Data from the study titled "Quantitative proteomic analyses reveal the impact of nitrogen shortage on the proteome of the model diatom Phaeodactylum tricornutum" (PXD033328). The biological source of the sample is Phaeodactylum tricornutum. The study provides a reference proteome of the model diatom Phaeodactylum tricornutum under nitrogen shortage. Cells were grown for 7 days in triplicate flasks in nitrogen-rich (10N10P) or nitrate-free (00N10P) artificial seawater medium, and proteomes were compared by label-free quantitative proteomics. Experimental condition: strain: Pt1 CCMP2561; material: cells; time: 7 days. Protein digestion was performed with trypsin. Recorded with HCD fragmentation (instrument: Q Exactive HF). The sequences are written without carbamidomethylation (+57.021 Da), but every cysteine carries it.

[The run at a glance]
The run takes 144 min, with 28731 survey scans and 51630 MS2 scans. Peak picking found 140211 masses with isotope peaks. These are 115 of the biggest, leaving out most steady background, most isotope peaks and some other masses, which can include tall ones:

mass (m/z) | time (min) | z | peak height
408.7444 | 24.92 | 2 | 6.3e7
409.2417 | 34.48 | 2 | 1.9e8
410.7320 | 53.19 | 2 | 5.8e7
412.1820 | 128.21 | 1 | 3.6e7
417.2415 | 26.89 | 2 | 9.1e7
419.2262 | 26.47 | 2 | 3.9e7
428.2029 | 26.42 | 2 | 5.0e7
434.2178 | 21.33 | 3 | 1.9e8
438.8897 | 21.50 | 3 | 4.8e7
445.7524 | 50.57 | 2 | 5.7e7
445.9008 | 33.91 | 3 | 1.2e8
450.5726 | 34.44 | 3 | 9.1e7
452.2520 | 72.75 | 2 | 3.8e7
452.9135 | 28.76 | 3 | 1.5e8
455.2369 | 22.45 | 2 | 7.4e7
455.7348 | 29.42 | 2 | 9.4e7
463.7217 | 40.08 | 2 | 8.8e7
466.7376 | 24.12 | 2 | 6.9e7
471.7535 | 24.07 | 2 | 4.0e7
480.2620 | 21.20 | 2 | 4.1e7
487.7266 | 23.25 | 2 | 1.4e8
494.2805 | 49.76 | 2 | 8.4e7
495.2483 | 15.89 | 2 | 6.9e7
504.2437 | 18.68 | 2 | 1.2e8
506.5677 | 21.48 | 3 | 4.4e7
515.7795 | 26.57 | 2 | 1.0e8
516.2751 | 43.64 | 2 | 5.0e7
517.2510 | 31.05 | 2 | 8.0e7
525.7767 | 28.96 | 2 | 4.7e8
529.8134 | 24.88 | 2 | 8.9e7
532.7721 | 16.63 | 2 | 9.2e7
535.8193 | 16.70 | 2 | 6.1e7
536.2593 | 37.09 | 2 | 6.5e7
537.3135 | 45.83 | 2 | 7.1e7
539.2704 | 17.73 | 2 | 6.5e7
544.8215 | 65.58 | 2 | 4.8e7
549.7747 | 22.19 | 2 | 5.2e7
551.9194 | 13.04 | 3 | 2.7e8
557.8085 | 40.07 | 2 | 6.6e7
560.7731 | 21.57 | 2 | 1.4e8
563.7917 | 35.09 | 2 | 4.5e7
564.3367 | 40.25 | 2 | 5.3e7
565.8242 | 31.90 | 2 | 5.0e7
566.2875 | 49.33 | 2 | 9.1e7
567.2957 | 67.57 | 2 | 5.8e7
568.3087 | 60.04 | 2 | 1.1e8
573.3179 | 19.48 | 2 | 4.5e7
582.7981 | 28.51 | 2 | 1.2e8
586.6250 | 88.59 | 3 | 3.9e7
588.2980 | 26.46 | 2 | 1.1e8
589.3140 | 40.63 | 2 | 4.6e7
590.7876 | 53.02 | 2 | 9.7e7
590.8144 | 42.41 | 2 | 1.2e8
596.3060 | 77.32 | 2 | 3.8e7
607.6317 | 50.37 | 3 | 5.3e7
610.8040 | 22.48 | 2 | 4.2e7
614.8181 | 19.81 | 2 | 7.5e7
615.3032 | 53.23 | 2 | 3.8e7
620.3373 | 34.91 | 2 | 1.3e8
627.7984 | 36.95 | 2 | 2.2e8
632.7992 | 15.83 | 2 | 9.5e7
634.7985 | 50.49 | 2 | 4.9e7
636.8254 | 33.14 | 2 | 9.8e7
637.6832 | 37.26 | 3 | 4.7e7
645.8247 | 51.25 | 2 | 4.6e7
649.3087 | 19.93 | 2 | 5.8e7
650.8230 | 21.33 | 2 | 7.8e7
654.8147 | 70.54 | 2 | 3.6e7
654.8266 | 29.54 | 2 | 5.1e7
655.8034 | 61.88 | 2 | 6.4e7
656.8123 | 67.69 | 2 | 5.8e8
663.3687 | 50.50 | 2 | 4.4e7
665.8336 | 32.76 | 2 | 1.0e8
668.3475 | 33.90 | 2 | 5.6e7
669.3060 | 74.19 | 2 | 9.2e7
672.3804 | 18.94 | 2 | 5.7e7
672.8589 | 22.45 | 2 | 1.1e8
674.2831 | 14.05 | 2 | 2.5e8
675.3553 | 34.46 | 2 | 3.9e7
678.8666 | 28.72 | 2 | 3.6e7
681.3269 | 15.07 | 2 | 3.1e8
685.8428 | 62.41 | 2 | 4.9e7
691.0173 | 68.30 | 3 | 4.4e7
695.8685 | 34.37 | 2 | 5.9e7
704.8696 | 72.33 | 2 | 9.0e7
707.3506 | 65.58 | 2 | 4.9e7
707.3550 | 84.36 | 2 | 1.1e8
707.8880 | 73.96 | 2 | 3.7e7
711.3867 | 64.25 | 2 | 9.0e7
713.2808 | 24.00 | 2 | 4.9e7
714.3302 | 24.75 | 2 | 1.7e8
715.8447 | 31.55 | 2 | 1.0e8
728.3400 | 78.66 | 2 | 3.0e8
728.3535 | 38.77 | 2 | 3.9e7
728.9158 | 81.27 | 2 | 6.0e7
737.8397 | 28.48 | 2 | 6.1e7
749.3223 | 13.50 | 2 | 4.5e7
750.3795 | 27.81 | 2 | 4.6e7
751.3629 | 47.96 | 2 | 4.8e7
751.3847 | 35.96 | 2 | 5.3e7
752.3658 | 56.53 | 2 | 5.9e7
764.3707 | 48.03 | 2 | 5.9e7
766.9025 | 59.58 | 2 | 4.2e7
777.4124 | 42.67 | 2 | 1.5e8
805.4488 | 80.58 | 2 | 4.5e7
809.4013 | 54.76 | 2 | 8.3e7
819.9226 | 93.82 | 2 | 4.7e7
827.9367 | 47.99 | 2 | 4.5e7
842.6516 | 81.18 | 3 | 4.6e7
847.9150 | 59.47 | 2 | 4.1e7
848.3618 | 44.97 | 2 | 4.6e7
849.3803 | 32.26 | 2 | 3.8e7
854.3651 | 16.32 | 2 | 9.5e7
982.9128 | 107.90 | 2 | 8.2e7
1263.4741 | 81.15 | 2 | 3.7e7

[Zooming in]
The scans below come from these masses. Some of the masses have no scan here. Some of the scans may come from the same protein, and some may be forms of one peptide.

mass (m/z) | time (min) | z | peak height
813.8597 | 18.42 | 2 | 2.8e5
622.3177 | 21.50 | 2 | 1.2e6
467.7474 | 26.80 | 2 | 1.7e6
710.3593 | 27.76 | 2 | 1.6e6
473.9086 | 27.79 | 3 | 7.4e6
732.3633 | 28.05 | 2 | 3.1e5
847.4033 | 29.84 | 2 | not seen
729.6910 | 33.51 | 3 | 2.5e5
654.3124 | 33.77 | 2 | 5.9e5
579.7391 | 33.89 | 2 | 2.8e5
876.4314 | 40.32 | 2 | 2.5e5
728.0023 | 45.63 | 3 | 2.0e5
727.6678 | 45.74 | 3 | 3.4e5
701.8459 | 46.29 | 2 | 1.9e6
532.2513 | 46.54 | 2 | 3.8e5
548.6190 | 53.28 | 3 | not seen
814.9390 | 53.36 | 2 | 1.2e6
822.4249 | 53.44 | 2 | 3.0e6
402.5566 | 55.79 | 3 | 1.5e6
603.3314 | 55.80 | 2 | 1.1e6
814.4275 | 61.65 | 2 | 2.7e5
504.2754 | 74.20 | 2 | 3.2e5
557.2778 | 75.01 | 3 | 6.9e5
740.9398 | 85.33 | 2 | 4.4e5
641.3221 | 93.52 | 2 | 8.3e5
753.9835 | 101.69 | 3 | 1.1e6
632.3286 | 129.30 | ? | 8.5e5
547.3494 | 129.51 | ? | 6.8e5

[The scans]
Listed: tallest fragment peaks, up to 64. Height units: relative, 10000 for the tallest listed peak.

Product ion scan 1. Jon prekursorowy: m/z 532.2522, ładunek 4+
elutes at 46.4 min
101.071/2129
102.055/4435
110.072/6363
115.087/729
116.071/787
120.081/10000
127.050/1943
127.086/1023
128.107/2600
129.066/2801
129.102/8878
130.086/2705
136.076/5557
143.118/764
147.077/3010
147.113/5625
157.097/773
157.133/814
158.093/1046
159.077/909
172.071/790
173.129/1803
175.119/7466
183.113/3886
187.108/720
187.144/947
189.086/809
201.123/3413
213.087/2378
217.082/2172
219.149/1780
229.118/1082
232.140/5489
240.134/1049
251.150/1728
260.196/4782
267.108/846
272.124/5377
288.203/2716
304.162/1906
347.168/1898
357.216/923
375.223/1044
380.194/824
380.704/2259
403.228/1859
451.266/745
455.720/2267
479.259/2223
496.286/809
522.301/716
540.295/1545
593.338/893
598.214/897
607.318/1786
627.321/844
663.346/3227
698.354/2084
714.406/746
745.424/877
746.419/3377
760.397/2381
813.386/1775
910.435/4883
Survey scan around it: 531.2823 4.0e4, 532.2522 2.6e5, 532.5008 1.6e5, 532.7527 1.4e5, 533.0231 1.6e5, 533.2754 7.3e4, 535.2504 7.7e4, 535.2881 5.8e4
Leading candidate: SSTDDEHVVFVPDASHLDR
Reliability: 90%
Assignments: imm(E) = 102.055, imm(H) = 110.072, imm(F) = 120.081, a2 = 147.077, y1-NH3 = 158.093, y1 = 175.119, y3 = 403.228, y8++ = 455.720, y4 = 540.295, y5 = 627.321, y6 = 698.354, y7 = 813.386, y8 = 910.435

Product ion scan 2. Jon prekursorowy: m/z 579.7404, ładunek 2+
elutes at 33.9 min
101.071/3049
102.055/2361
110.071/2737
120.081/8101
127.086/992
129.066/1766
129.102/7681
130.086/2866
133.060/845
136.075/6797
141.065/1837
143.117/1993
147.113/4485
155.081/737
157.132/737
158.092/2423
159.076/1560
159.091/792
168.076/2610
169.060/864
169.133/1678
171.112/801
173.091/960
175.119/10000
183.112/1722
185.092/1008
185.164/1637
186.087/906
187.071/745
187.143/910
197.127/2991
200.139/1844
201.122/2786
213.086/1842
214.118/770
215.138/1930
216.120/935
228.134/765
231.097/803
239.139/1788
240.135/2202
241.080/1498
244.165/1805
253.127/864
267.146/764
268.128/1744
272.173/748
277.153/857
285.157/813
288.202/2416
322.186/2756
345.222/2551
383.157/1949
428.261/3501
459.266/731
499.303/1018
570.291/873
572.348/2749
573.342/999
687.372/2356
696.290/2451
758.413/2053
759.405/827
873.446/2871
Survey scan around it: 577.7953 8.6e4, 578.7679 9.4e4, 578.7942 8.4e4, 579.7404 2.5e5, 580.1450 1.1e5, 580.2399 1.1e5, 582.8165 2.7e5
Leading candidate: EEGFGSDDFR
Reliability: 90%
Assignments: a1 = 102.055, imm(F) = 120.081, y1-NH3 = 158.092, y1 = 175.119, a2 = 231.097, b2-H2O = 241.080, y2 = 322.186, y6 = 696.290

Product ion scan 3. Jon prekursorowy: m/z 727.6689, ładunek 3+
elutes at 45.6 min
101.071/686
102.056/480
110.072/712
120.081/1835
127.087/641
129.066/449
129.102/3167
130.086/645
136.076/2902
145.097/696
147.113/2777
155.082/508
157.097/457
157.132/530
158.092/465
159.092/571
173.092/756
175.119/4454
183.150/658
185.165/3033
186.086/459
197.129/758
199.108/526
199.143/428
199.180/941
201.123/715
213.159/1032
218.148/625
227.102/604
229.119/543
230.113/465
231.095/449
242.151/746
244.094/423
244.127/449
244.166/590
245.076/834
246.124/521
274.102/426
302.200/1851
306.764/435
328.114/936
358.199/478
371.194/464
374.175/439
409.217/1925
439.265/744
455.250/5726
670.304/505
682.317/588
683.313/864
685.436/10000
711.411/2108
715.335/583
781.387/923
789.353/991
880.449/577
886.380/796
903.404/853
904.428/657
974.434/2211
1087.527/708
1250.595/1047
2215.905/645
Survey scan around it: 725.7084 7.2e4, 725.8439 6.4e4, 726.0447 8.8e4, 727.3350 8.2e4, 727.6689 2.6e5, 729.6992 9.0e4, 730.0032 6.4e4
Leading candidate: VLTDGEDEAYLANGAHDAYR picked at isotope +1
Reliability: 90%
Assignments: imm(E) = 102.056, imm(H) = 110.072, imm(Y) = 136.076, y1-NH3 = 158.092, y1 = 175.119, a2 = 185.165, b2 = 213.159, internal TDG = 274.102, y3 = 409.217, y7 = 789.353, b17++ = 886.380, y8 = 903.404, y9 = 974.434, y10 = 1087.527, y11 = 1250.595

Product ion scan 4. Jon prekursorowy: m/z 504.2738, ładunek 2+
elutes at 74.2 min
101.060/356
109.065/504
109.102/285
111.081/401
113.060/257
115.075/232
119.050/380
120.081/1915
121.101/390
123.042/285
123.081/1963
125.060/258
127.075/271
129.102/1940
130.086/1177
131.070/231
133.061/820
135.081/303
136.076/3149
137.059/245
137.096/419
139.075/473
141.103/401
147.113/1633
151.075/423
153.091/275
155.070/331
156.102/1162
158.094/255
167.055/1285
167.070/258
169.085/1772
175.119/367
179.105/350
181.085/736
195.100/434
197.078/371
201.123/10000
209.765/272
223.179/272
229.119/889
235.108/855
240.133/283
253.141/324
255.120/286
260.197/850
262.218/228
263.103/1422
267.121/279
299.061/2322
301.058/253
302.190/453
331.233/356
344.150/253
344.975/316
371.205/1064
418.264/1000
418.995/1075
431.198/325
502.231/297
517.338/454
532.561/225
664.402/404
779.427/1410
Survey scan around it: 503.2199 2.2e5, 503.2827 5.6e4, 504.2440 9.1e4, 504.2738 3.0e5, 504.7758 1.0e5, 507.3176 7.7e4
Leading candidate: DIDFVSALK
Reliability: 99%
Assignments: imm(F) = 120.081, y1-H2O = 129.102, y1-NH3 = 130.086, y1 = 147.113, a2 = 201.123, b2 = 229.119, y2 = 260.197, y3 = 331.233, b3 = 344.150, y4 = 418.264, y5 = 517.338, y6 = 664.402, y7 = 779.427

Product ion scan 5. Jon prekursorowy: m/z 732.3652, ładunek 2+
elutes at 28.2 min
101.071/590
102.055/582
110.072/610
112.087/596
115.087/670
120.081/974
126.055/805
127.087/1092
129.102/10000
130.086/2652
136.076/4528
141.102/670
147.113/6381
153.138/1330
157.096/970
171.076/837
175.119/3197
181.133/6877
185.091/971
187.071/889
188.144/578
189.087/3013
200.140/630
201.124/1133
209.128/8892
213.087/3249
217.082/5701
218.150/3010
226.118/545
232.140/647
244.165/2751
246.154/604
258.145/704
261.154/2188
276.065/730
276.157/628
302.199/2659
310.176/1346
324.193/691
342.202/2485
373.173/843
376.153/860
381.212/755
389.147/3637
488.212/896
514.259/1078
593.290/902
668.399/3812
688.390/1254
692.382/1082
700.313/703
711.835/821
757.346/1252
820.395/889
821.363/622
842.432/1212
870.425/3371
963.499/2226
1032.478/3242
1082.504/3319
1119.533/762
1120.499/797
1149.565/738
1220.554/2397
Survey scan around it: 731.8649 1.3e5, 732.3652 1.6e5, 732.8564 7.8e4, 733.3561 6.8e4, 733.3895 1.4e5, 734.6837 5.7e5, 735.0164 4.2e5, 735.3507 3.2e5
Leading candidate: RIEDGEGLPDYAK picked at isotope +1
Reliability: 99%
Assignments: imm(E) = 102.055, imm(R-NH3) = 112.087, y1-H2O = 129.102, y1-NH3 = 130.086, imm(Y) = 136.076, y1 = 147.113, y2-H2O = 200.140, y2-NH3 = 201.124, y2 = 218.150, y3 = 381.212, b4 = 514.259, y5 = 593.290, b6 = 700.313, b7 = 757.346, a8 = 842.432, b8 = 870.425, b10 = 1082.504

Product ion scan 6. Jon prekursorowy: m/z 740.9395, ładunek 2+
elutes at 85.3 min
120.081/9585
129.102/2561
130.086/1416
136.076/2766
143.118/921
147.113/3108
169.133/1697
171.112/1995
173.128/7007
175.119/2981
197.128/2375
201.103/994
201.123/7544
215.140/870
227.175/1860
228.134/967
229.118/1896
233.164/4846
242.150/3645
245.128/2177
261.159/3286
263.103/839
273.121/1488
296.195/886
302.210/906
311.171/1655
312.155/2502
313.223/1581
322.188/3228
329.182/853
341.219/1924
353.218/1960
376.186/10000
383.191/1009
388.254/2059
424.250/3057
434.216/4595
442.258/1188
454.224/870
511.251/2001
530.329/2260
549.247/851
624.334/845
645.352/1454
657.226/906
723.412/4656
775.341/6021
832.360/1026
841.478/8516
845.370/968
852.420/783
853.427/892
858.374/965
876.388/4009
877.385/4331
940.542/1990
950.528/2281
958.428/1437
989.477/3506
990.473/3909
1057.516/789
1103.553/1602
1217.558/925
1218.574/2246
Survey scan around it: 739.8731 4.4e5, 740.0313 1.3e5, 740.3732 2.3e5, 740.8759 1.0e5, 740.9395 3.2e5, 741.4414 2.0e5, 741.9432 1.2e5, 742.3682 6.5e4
Leading candidate: SLLGAVVPVDAAGIAK
Reliability: 99%
Assignments: y1-H2O = 129.102, y1-NH3 = 130.086, y1 = 147.113, a2 = 173.128, b2 = 201.123, internal GAV = 228.134, internal LGA = 242.150, b3-H2O = 296.195, internal PVD = 312.155, y3-H2O = 313.223, internal LGAV = 341.219, b4-H2O = 353.218, internal PVDA = 383.191, y4 = 388.254, b5-H2O = 424.250, b5 = 442.258, internal PVDAAG = 511.251, y6 = 530.329, y7 = 645.352, y9 = 841.478, y10 = 940.542

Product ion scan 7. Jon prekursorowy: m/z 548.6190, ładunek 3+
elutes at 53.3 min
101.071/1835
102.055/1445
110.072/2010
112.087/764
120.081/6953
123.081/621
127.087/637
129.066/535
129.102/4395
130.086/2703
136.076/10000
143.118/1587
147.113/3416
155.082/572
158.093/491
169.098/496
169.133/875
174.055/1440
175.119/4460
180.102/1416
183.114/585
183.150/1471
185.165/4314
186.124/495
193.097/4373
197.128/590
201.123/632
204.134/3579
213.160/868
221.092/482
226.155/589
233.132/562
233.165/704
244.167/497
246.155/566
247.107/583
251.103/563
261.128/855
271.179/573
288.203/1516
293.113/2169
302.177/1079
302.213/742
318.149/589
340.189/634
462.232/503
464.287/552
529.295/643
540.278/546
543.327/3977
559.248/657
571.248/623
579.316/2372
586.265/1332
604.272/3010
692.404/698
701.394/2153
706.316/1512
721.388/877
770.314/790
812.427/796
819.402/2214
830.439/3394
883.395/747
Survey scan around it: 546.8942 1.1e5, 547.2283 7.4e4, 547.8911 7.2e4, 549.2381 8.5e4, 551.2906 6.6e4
Leading candidate: M[+15.9949]LGATNPLESAPGTIR
Reliability: 99%
Assignments: imm(E) = 102.055, imm(R-NH3) = 112.087, y1-NH3 = 158.093, y1 = 175.119, y3-H2O++ = 186.124, b2-CH4SO = 197.128, a2 = 233.132, b2 = 261.128, y2-NH3 = 271.179, y2 = 288.203, b3 = 318.149, internal PLE = 340.189, b6-CH4SO = 540.278, y5 = 543.327, b6-H2O = 586.265, b6 = 604.272, y7 = 701.394, y8-H2O = 812.427, y8 = 830.439

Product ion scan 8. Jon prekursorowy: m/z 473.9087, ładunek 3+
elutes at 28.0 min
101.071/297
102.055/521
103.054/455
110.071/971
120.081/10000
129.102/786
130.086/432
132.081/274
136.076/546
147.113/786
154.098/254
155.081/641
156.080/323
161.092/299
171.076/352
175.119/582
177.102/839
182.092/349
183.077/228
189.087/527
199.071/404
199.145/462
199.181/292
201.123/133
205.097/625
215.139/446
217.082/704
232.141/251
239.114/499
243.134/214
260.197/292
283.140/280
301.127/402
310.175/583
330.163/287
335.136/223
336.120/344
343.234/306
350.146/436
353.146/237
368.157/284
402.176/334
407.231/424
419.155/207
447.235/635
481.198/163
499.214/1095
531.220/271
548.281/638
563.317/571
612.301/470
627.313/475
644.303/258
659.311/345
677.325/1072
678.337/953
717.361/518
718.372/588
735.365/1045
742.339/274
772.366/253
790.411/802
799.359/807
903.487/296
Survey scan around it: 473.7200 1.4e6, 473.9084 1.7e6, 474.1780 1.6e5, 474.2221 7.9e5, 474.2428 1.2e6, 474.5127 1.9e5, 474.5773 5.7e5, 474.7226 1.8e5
Leading candidate: QATSELLETHYK
Reliability: 99%
Assignments: a1 = 101.071, imm(E) = 102.055, imm(H) = 110.071, y1-H2O = 129.102, y1-NH3 = 130.086, imm(Y) = 136.076, y1 = 147.113, b2-H2O = 182.092, b2-NH3 = 183.077, b3-H2O = 283.140, y2 = 310.175, y5-H2O++ = 330.163, internal ETH-H2O = 350.146, internal ETH = 368.157, internal THY = 402.176, y3 = 447.235, b5-H2O = 499.214, internal ETHY = 531.220, y4 = 548.281, b6-H2O = 612.301, y5-H2O = 659.311, y5 = 677.325, y6 = 790.411, y7 = 903.487

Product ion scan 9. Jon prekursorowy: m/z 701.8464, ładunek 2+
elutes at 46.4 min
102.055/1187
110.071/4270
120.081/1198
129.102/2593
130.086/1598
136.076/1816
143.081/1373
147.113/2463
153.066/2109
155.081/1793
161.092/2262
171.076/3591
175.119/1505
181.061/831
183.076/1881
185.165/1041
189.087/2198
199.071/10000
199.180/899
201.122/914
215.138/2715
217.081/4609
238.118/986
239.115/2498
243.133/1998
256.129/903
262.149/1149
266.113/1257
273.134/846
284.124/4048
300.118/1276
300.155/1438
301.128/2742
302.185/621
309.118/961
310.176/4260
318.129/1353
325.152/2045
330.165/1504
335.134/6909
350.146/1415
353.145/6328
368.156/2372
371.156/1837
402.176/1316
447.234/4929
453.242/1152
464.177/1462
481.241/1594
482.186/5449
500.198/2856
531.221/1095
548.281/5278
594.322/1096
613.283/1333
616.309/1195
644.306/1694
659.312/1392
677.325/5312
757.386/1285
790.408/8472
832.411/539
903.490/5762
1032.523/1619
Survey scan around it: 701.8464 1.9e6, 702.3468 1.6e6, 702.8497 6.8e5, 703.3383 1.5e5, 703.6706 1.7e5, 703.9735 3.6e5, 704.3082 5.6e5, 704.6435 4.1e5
Against scan 8, this peptide measures about 17.03 Da lighter. Recurring here: scan 8's y1, y2, y3, y4, y5, y6 and y7.
Leading candidate: [-17.0265]-QATSELLETHYK
Reliability: 99%
Assignments: imm(E) = 102.055, imm(H) = 110.071, y1-H2O = 129.102, y1-NH3 = 130.086, imm(Y) = 136.076, y1 = 147.113, a2 = 155.081, internal TS-CO = 161.092, internal TS-H2O = 171.076, b2 = 183.076, internal TS = 189.087, internal SE-H2O = 199.071, internal EL-CO = 215.138, internal SE = 217.081, internal TH = 239.115, internal EL = 243.133, a3 = 256.129, b3-H2O = 266.113, internal HY-CO = 273.134, b3 = 284.124, internal TSE-H2O = 300.118, internal HY = 301.128, y2 = 310.176, internal TSE = 318.129, internal SEL = 330.165, internal ETH-H2O = 350.146, b4-H2O = 353.145, internal ETH = 368.156, b4 = 371.156, internal THY = 402.176, y3 = 447.234, internal LETH = 481.241, b5-H2O = 482.186, b5 = 500.198, internal ETHY = 531.221, y4 = 548.281, b6 = 613.283, y5-H2O = 659.312, y5 = 677.325, y6 = 790.408, y7 = 903.490

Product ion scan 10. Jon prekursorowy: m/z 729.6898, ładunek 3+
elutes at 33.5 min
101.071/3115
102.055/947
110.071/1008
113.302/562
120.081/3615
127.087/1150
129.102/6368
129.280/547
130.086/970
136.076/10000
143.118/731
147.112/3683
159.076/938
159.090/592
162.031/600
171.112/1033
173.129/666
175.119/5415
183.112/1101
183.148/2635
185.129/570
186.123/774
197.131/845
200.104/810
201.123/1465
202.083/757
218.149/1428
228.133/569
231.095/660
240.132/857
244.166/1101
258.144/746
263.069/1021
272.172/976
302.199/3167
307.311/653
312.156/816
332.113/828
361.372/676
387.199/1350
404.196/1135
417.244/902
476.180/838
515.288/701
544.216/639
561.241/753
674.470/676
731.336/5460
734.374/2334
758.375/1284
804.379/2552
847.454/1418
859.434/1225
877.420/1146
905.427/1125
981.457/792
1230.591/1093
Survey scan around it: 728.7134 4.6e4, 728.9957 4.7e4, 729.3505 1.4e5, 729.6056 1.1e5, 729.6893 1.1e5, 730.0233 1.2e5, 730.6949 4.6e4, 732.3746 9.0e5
Leading candidate: KEDVYVLYGSQTGNSEQAAK
Reliability: 90%
Assignments: imm(Q) = 101.071, imm(E) = 102.055, y1-H2O = 129.102, y1-NH3 = 130.086, imm(Y) = 136.076, y1 = 147.112, y2-NH3 = 201.123, y2 = 218.149, b2-H2O = 240.132, b2 = 258.144, y4 = 417.244, b6 = 734.374, y8 = 804.379, b7 = 847.454, y9 = 905.427

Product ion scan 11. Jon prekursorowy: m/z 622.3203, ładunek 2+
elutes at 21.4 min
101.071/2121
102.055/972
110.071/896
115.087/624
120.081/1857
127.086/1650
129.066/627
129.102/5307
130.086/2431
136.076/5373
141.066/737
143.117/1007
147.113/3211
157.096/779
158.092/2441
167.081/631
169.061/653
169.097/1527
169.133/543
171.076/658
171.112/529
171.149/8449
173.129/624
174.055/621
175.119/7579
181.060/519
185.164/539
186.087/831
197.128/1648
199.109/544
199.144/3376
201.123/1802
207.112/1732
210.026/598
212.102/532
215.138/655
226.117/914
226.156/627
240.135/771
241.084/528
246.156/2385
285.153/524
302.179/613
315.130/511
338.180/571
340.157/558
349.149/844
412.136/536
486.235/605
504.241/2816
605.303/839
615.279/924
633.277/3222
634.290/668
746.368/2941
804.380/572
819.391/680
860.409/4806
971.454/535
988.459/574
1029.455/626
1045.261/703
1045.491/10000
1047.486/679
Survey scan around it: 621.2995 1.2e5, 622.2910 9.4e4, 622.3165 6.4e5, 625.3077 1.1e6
Leading candidate: VVGQNLEEEAR
Reliability: 99%
Assignments: imm(Q) = 101.071, imm(E) = 102.055, internal VG-CO = 129.102, internal VG = 157.096, y1-NH3 = 158.092, a2 = 171.149, y1 = 175.119, internal GQ = 186.087, b2 = 199.144, y2 = 246.156, internal VGQ = 285.153, y4-H2O = 486.235, y4 = 504.241, y5-H2O = 615.279, y5 = 633.277, y6 = 746.368, y7 = 860.409, y9 = 1045.491

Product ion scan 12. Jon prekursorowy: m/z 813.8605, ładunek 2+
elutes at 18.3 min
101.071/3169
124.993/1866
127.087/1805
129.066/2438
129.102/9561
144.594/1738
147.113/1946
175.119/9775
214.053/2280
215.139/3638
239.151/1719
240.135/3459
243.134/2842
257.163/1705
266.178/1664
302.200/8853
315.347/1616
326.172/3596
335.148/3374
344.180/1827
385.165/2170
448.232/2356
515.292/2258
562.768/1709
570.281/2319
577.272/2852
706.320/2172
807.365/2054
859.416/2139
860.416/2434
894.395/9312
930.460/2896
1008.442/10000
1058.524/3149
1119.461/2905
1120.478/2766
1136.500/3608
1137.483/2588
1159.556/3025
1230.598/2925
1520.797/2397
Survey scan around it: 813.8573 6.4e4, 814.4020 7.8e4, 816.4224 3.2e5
Leading candidate: LETM[+15.9949]QNSTEELCR
Reliability: 99%
Assignments: imm(Q) = 101.071, y1 = 175.119, a2 = 215.139, b2 = 243.134, b3-H2O = 326.172, y2 = 335.148, b3 = 344.180, y3 = 448.232, y4 = 577.272, y5 = 706.320, y6 = 807.365, y7 = 894.395, y8 = 1008.442, y9-NH3 = 1119.461, y9 = 1136.500

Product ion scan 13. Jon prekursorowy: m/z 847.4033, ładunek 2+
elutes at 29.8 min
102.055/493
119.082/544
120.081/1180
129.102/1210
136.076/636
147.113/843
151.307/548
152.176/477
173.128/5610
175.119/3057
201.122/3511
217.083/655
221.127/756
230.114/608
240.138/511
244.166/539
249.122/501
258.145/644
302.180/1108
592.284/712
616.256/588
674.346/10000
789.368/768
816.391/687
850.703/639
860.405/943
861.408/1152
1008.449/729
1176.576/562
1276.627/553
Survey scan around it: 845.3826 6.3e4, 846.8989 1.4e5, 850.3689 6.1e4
Leading candidate: TVSETSDIADPESSVR picked at isotope +1
Reliability: 90%
Assignments: imm(E) = 102.055, a2 = 173.128, y1 = 175.119, b2 = 201.122, internal SE = 217.083, y6 = 674.346, y7 = 789.368, y8 = 860.405, y8 isotope = 861.408

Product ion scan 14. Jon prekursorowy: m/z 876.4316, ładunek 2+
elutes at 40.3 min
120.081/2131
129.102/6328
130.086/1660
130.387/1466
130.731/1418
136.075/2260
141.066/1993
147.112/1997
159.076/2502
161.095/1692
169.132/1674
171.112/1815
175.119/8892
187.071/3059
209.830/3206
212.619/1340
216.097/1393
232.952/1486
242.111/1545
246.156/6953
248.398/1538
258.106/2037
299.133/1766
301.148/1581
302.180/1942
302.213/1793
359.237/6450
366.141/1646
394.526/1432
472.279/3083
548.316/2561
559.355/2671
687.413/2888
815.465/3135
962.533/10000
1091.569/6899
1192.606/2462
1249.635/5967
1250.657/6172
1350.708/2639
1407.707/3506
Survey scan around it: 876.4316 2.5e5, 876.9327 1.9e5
Leading candidate: ADASGTGTEFQQTVIAR
Reliability: 99%
Assignments: imm(F) = 120.081, a2 = 159.076, y1 = 175.119, b2 = 187.071, internal ASG = 216.097, y2 = 246.156, b3 = 258.106, y3 = 359.237, y5 = 559.355, y6 = 687.413, y7 = 815.465, y8 = 962.533, y9 = 1091.569, y10 = 1192.606, y11 = 1249.635, y12 = 1350.708, y13 = 1407.707

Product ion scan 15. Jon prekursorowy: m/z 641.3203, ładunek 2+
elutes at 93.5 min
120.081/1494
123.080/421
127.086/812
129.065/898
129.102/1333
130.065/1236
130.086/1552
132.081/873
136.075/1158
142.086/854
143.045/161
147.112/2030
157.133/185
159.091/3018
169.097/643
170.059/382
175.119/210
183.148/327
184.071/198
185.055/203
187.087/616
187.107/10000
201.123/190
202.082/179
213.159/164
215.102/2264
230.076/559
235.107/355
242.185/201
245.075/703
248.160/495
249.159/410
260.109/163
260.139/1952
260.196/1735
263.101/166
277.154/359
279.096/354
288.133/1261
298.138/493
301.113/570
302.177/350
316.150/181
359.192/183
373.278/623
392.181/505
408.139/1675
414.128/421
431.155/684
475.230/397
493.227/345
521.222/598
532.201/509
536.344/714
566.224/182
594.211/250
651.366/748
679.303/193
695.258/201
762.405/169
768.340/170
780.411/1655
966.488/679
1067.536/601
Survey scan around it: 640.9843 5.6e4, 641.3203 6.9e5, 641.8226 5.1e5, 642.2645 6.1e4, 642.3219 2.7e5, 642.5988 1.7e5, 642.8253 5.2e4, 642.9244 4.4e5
Leading candidate: DVTWEDYILK
Reliability: 99%
Assignments: y1-H2O = 129.102, y1-NH3 = 130.086, imm(Y) = 136.075, y1 = 147.112, imm(W) = 159.091, a2 = 187.107, internal VT = 201.123, b2 = 215.102, y2-H2O = 242.185, internal ED = 245.075, internal YI-CO = 249.159, internal TW-CO = 260.139, y2 = 260.196, internal YI = 277.154, internal DY = 279.096, internal TW = 288.133, b3-H2O = 298.138, b3 = 316.150, y3 = 373.278, internal DYI = 392.181, internal EDY = 408.139, internal WED = 431.155, internal EDYI = 521.222, internal TWED = 532.201, y4 = 536.344, y5 = 651.366, y6-H2O = 762.405, y6 = 780.411, y7 = 966.488, y8 = 1067.536

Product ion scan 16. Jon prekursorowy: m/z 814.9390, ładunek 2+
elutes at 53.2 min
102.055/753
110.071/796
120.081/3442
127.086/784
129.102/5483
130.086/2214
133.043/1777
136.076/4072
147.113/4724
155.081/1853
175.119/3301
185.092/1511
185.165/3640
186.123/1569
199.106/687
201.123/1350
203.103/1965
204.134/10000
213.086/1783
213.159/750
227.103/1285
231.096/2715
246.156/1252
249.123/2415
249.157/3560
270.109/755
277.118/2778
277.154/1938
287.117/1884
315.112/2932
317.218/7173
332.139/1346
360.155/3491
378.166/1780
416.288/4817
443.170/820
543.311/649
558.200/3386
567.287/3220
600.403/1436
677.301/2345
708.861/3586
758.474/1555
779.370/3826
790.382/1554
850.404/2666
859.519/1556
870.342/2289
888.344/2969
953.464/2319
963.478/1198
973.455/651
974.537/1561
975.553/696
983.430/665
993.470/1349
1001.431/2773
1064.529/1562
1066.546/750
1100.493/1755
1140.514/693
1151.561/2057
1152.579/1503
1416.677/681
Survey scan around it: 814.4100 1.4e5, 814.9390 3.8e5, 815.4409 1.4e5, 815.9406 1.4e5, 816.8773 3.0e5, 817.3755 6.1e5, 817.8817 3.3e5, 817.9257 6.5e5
Leading candidate: VLPGCQDTGTAIVLGK
Reliability: 99%
Assignments: y1-H2O = 129.102, y1-NH3 = 130.086, imm(C(cam)) = 133.043, y1 = 147.113, a2 = 185.165, y2-H2O = 186.123, y2 = 204.134, b2 = 213.159, internal PGC = 315.112, y3 = 317.218, y4 = 416.288, internal PGCQ = 443.170, internal PGCQD = 558.200, y6 = 600.403, y14++ = 708.861, y8 = 758.474, y9 = 859.519, y10 = 974.537, b11 = 1100.493

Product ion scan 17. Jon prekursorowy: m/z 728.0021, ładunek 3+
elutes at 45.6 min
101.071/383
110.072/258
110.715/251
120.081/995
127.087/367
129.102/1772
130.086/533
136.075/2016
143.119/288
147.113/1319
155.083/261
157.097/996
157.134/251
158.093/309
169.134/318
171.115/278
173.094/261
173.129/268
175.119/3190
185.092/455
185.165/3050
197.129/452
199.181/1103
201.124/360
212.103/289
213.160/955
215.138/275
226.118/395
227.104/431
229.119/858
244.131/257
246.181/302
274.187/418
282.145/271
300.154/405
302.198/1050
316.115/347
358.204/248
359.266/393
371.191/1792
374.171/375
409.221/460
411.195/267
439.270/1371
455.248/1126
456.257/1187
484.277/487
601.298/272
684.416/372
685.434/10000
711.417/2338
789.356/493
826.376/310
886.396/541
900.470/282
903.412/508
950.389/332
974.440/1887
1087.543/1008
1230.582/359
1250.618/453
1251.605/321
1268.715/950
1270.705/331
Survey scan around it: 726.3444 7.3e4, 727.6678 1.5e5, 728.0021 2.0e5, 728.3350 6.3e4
Leading candidate: VLTDGEDEAYLANGAHDAYR picked at isotope +2
Reliability: 90%
Assignments: imm(H) = 110.072, imm(Y) = 136.075, y1-NH3 = 158.093, y1 = 175.119, a2 = 185.165, b2 = 213.160, internal DEA = 316.115, y3 = 409.221, y7 = 789.356, b17++ = 886.396, y8 = 903.412, y9 = 974.440, y10 = 1087.543

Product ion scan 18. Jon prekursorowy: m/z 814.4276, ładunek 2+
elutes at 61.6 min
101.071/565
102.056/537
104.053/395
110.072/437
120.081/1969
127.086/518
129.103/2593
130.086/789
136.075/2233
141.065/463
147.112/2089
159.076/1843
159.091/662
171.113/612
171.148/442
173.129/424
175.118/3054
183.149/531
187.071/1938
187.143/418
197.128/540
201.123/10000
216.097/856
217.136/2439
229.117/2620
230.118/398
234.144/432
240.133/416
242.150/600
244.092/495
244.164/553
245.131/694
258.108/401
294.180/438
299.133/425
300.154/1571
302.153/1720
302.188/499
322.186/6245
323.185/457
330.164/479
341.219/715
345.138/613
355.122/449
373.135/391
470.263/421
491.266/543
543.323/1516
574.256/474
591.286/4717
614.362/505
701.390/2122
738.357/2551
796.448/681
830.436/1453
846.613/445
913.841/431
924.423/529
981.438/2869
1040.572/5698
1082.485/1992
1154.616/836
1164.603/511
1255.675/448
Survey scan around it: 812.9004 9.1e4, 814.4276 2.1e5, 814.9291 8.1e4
Against scan 7, the neutral mass is about 15.99 Da lighter. Shared peaks include scan 7's y1, y5, y7 and y8. Moved by the same mass: that scan's b2 to 245.131, b3 to 302.153.
Leading candidate: MLGATNPLESAPGTIR
Reliability: 99%
Assignments: imm(E) = 102.056, imm(M) = 104.053, y1 = 175.118, a2 = 217.136, internal LGA = 242.150, b2 = 245.131, b3 = 302.153, internal LES = 330.164, y5 = 543.323, y6 = 614.362, y7 = 701.390, y8 = 830.436, y10 = 1040.572, y11 = 1154.616, y12 = 1255.675

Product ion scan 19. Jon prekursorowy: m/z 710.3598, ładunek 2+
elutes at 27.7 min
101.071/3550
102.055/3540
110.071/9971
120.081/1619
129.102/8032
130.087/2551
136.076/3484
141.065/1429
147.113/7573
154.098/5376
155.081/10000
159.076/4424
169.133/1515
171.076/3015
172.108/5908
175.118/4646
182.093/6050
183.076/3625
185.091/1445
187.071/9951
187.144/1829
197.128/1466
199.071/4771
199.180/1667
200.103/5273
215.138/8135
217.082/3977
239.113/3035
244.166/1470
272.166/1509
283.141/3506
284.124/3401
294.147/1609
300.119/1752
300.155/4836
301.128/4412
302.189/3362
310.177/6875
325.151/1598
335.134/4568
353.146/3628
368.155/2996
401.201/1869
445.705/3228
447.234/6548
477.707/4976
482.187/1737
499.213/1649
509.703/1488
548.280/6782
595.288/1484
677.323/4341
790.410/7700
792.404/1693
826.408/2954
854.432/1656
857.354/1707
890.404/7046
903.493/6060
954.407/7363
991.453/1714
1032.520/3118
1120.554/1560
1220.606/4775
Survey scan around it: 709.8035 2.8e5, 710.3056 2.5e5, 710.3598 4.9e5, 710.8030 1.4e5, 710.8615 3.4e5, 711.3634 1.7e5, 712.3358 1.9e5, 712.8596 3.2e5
The same neutral mass as scan 8, in a different charge state and at about the same time. Shared peaks include that scan's y1, y2, y3, y4, y5, y6 and y7.
Leading candidate: QATSELLETHYK
Reliability: 99%
Assignments: a1 = 101.071, imm(E) = 102.055, imm(H) = 110.071, y1-H2O = 129.102, y1-NH3 = 130.087, imm(Y) = 136.076, y1 = 147.113, a2 = 172.108, b2-H2O = 182.093, b2-NH3 = 183.076, internal SE-H2O = 199.071, b2 = 200.103, internal SE = 217.082, internal TH = 239.113, b3-H2O = 283.141, b3-NH3 = 284.124, internal HY = 301.128, y2 = 310.177, internal ETH = 368.155, y3 = 447.234, b5-H2O = 499.213, y4 = 548.280, y5 = 677.323, y6 = 790.410, b8-H2O = 854.432, y7 = 903.493, y8 = 1032.520, y10 = 1220.606

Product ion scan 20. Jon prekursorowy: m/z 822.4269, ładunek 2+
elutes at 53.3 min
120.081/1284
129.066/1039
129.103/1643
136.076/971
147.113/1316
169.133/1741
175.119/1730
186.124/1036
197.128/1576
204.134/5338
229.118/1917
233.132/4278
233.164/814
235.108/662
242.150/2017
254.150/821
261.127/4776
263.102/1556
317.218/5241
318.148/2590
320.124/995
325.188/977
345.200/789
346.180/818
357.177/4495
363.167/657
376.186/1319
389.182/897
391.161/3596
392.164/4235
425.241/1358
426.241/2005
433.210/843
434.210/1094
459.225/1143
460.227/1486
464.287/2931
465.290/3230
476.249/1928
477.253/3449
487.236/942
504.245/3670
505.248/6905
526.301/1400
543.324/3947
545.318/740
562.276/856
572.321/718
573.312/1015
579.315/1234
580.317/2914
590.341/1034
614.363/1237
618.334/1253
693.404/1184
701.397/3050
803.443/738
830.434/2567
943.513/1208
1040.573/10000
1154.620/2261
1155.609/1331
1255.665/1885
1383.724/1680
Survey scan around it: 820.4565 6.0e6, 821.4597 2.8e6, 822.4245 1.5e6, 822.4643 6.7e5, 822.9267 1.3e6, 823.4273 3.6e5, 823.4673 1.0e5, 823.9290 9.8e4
The same neutral mass as scan 7, at another charge and at about the same time. Shared peaks include that scan's b2, b3, y1, y5, y7 and y8.
Leading candidate: M[+15.9949]LGATNPLESAPGTIR
Reliability: 99%
Assignments: y1 = 175.119, b2-CH4SO = 197.128, a2 = 233.132, internal LGA = 242.150, b3-CH4SO = 254.150, b2 = 261.127, b3 = 318.148, b4-CH4SO = 325.188, b4 = 389.182, y5-NH3 = 526.301, y5 = 543.324, y6 = 614.363, y7 = 701.397, y8 = 830.434, y9 = 943.513, y10 = 1040.573, y11 = 1154.620, y12 = 1255.665, y14 = 1383.724

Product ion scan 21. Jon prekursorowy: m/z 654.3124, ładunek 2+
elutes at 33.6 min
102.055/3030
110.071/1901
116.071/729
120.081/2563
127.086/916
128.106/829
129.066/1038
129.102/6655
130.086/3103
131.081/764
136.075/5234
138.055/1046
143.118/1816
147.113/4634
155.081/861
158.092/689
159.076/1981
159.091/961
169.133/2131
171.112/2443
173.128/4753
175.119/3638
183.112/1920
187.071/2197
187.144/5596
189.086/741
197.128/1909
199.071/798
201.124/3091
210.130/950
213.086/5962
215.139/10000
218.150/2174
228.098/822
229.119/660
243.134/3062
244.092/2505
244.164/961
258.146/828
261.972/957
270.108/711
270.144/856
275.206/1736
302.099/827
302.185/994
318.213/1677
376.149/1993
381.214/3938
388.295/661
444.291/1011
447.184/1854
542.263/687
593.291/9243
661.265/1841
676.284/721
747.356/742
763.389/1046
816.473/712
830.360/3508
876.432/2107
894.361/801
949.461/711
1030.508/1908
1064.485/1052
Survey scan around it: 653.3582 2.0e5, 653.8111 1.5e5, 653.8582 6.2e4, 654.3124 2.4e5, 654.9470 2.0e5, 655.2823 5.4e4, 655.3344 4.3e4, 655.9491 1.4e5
Leading candidate: IEDGEGLPDYAK picked at isotope +1
Reliability: 99%
Assignments: imm(E) = 102.055, y1-H2O = 129.102, y1-NH3 = 130.086, imm(Y) = 136.075, y1 = 147.113, y2-NH3 = 201.124, a2 = 215.139, y2 = 218.150, b2 = 243.134, internal GEG = 244.092, internal EDG = 302.099, internal PDY = 376.149, y3 = 381.214, internal PDYA = 447.184, y5 = 593.291, y7 = 763.389, y9 = 949.461, y10 = 1064.485

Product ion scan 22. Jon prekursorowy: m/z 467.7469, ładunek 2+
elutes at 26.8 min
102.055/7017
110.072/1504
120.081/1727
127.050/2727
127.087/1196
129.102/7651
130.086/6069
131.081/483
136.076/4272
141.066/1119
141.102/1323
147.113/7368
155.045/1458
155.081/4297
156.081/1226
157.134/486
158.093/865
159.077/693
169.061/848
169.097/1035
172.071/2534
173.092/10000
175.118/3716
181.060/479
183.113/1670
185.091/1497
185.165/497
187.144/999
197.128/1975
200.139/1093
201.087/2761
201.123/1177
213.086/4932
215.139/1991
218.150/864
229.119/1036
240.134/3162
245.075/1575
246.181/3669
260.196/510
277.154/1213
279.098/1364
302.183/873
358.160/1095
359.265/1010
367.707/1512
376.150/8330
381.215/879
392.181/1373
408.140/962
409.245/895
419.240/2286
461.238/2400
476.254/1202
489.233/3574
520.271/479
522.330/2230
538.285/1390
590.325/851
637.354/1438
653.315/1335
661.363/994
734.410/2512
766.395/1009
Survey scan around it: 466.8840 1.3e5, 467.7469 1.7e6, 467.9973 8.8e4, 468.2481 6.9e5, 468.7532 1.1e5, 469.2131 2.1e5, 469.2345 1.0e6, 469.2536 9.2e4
Leading candidate: AEPDYLVK
Reliability: 95%
Assignments: imm(E) = 102.055, y1-H2O = 129.102, y1-NH3 = 130.086, imm(Y) = 136.076, y1 = 147.113, a2 = 173.092, b2 = 201.087, y2 = 246.181, y3 = 359.265, y6++ = 367.707, internal PDY = 376.150, internal DYL = 392.181, internal PDYL = 489.233, y4 = 522.330, y5 = 637.354, y6 = 734.410

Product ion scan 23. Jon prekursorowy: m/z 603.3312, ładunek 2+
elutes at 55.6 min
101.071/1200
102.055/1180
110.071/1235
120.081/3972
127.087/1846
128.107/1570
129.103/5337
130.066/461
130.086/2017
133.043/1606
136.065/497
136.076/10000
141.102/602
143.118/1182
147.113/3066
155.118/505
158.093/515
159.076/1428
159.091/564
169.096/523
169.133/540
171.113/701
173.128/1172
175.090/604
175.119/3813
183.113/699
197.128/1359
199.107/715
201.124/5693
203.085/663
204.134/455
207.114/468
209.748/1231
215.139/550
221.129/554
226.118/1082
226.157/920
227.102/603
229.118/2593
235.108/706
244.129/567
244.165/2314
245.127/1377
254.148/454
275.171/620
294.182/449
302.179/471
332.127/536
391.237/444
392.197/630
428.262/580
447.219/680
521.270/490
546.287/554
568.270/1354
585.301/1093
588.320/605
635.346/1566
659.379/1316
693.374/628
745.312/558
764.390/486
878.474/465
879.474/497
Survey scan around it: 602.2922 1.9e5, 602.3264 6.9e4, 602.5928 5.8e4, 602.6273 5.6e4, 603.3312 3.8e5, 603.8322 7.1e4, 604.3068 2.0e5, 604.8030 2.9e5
Leading candidate: DLVDKPFFPK
Reliability: 99%
Assignments: imm(F) = 120.081, y1-H2O = 129.103, y1-NH3 = 130.086, y1 = 147.113, a2 = 201.124, b2 = 229.118, y2 = 244.165, y3 = 391.237, internal PFF = 392.197, y4-NH3 = 521.270, y5 = 635.346, y7 = 878.474, y7 isotope = 879.474

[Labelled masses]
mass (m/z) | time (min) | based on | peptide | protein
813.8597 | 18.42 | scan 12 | LETM[+15.9949]QNSTEELCR | Flavodoxin-like domain-containing protein (A0A8J9X2Y4)
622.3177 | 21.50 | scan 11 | VVGQNLEEEAR | PH domain-containing protein (A0A8J9X2X6)
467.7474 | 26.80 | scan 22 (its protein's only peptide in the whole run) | AEPDYLVK | Ankyrin repeat protein (A0A8J9T9S8) (rests on one peptide)
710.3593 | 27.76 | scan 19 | QATSELLETHYK | NDK1
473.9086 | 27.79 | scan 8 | QATSELLETHYK | NDK1
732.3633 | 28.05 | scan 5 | RIEDGEGLPDYAK picked at isotope +1 | FUM1
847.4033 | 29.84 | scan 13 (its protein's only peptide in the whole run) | TVSETSDIADPESSVR picked at isotope +1 | NAD-dependent epimerase/dehydratase domain-containing protein (B7FTZ2) (rests on one peptide)
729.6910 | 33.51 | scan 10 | KEDVYVLYGSQTGNSEQAAK | Flavodoxin-like domain-containing protein (A0A8J9X2Y4)
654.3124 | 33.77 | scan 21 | IEDGEGLPDYAK picked at isotope +1 | FUM1
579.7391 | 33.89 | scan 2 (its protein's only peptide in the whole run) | EEGFGSDDFR | Uncharacterized protein (B7G5B1) (rests on one peptide)
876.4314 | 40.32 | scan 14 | ADASGTGTEFQQTVIAR | Flavodoxin-like domain-containing protein (A0A8J9X2Y4)
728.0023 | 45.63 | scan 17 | VLTDGEDEAYLANGAHDAYR picked at isotope +2 | FUM1
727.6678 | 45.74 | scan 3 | VLTDGEDEAYLANGAHDAYR picked at isotope +1 | FUM1
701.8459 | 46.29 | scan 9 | [-17.0265]-QATSELLETHYK | NDK1
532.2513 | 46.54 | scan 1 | SSTDDEHVVFVPDASHLDR | PH domain-containing protein (A0A8J9X2X6)
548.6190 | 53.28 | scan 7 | M[+15.9949]LGATNPLESAPGTIR | NDK1
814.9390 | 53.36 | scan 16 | VLPGCQDTGTAIVLGK | FUM1
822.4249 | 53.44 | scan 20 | M[+15.9949]LGATNPLESAPGTIR | NDK1
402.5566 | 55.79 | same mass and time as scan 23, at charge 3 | DLVDKPFFPK | NDK1
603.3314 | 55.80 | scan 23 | DLVDKPFFPK | NDK1
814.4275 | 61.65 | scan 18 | MLGATNPLESAPGTIR | NDK1
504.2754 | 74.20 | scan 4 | DIDFVSALK | PH domain-containing protein (A0A8J9X2X6)
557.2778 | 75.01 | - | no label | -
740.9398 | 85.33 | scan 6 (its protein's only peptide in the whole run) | SLLGAVVPVDAAGIAK | Uncharacterized protein (B7FWQ7) (rests on one peptide)
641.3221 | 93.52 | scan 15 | DVTWEDYILK | FUM1
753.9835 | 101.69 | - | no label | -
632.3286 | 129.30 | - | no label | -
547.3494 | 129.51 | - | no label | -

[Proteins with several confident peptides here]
- Scans 1, 4 and 11: 3 peptides of PH domain-containing protein (PTTT1_LOCUS25338, A0A8J9X2X6). These scans cover residues 5-23, 377-385 and 706-716 of its 797 residues.
- Scans 3, 5, 15, 16, 17 and 21: 5 peptides of fumarate hydratase (FUM1, B7FWX5). These scans cover residues 127-142, 147-166, 295-304 and 430-442 of its 567 residues.
- Scans 7, 8, 9, 18, 19, 20 and 23: 3 peptides of Nucleoside diphosphate kinase (NDK1, B7FPE8). These scans cover residues 42-63 and 90-105 of its 152 residues.
- Scans 10, 12 and 14: 3 peptides of Flavodoxin-like domain-containing protein (PTTT1_LOCUS17016, A0A8J9X2Y4). These scans cover residues 5-24, 154-170 and 193-205 of its 245 residues.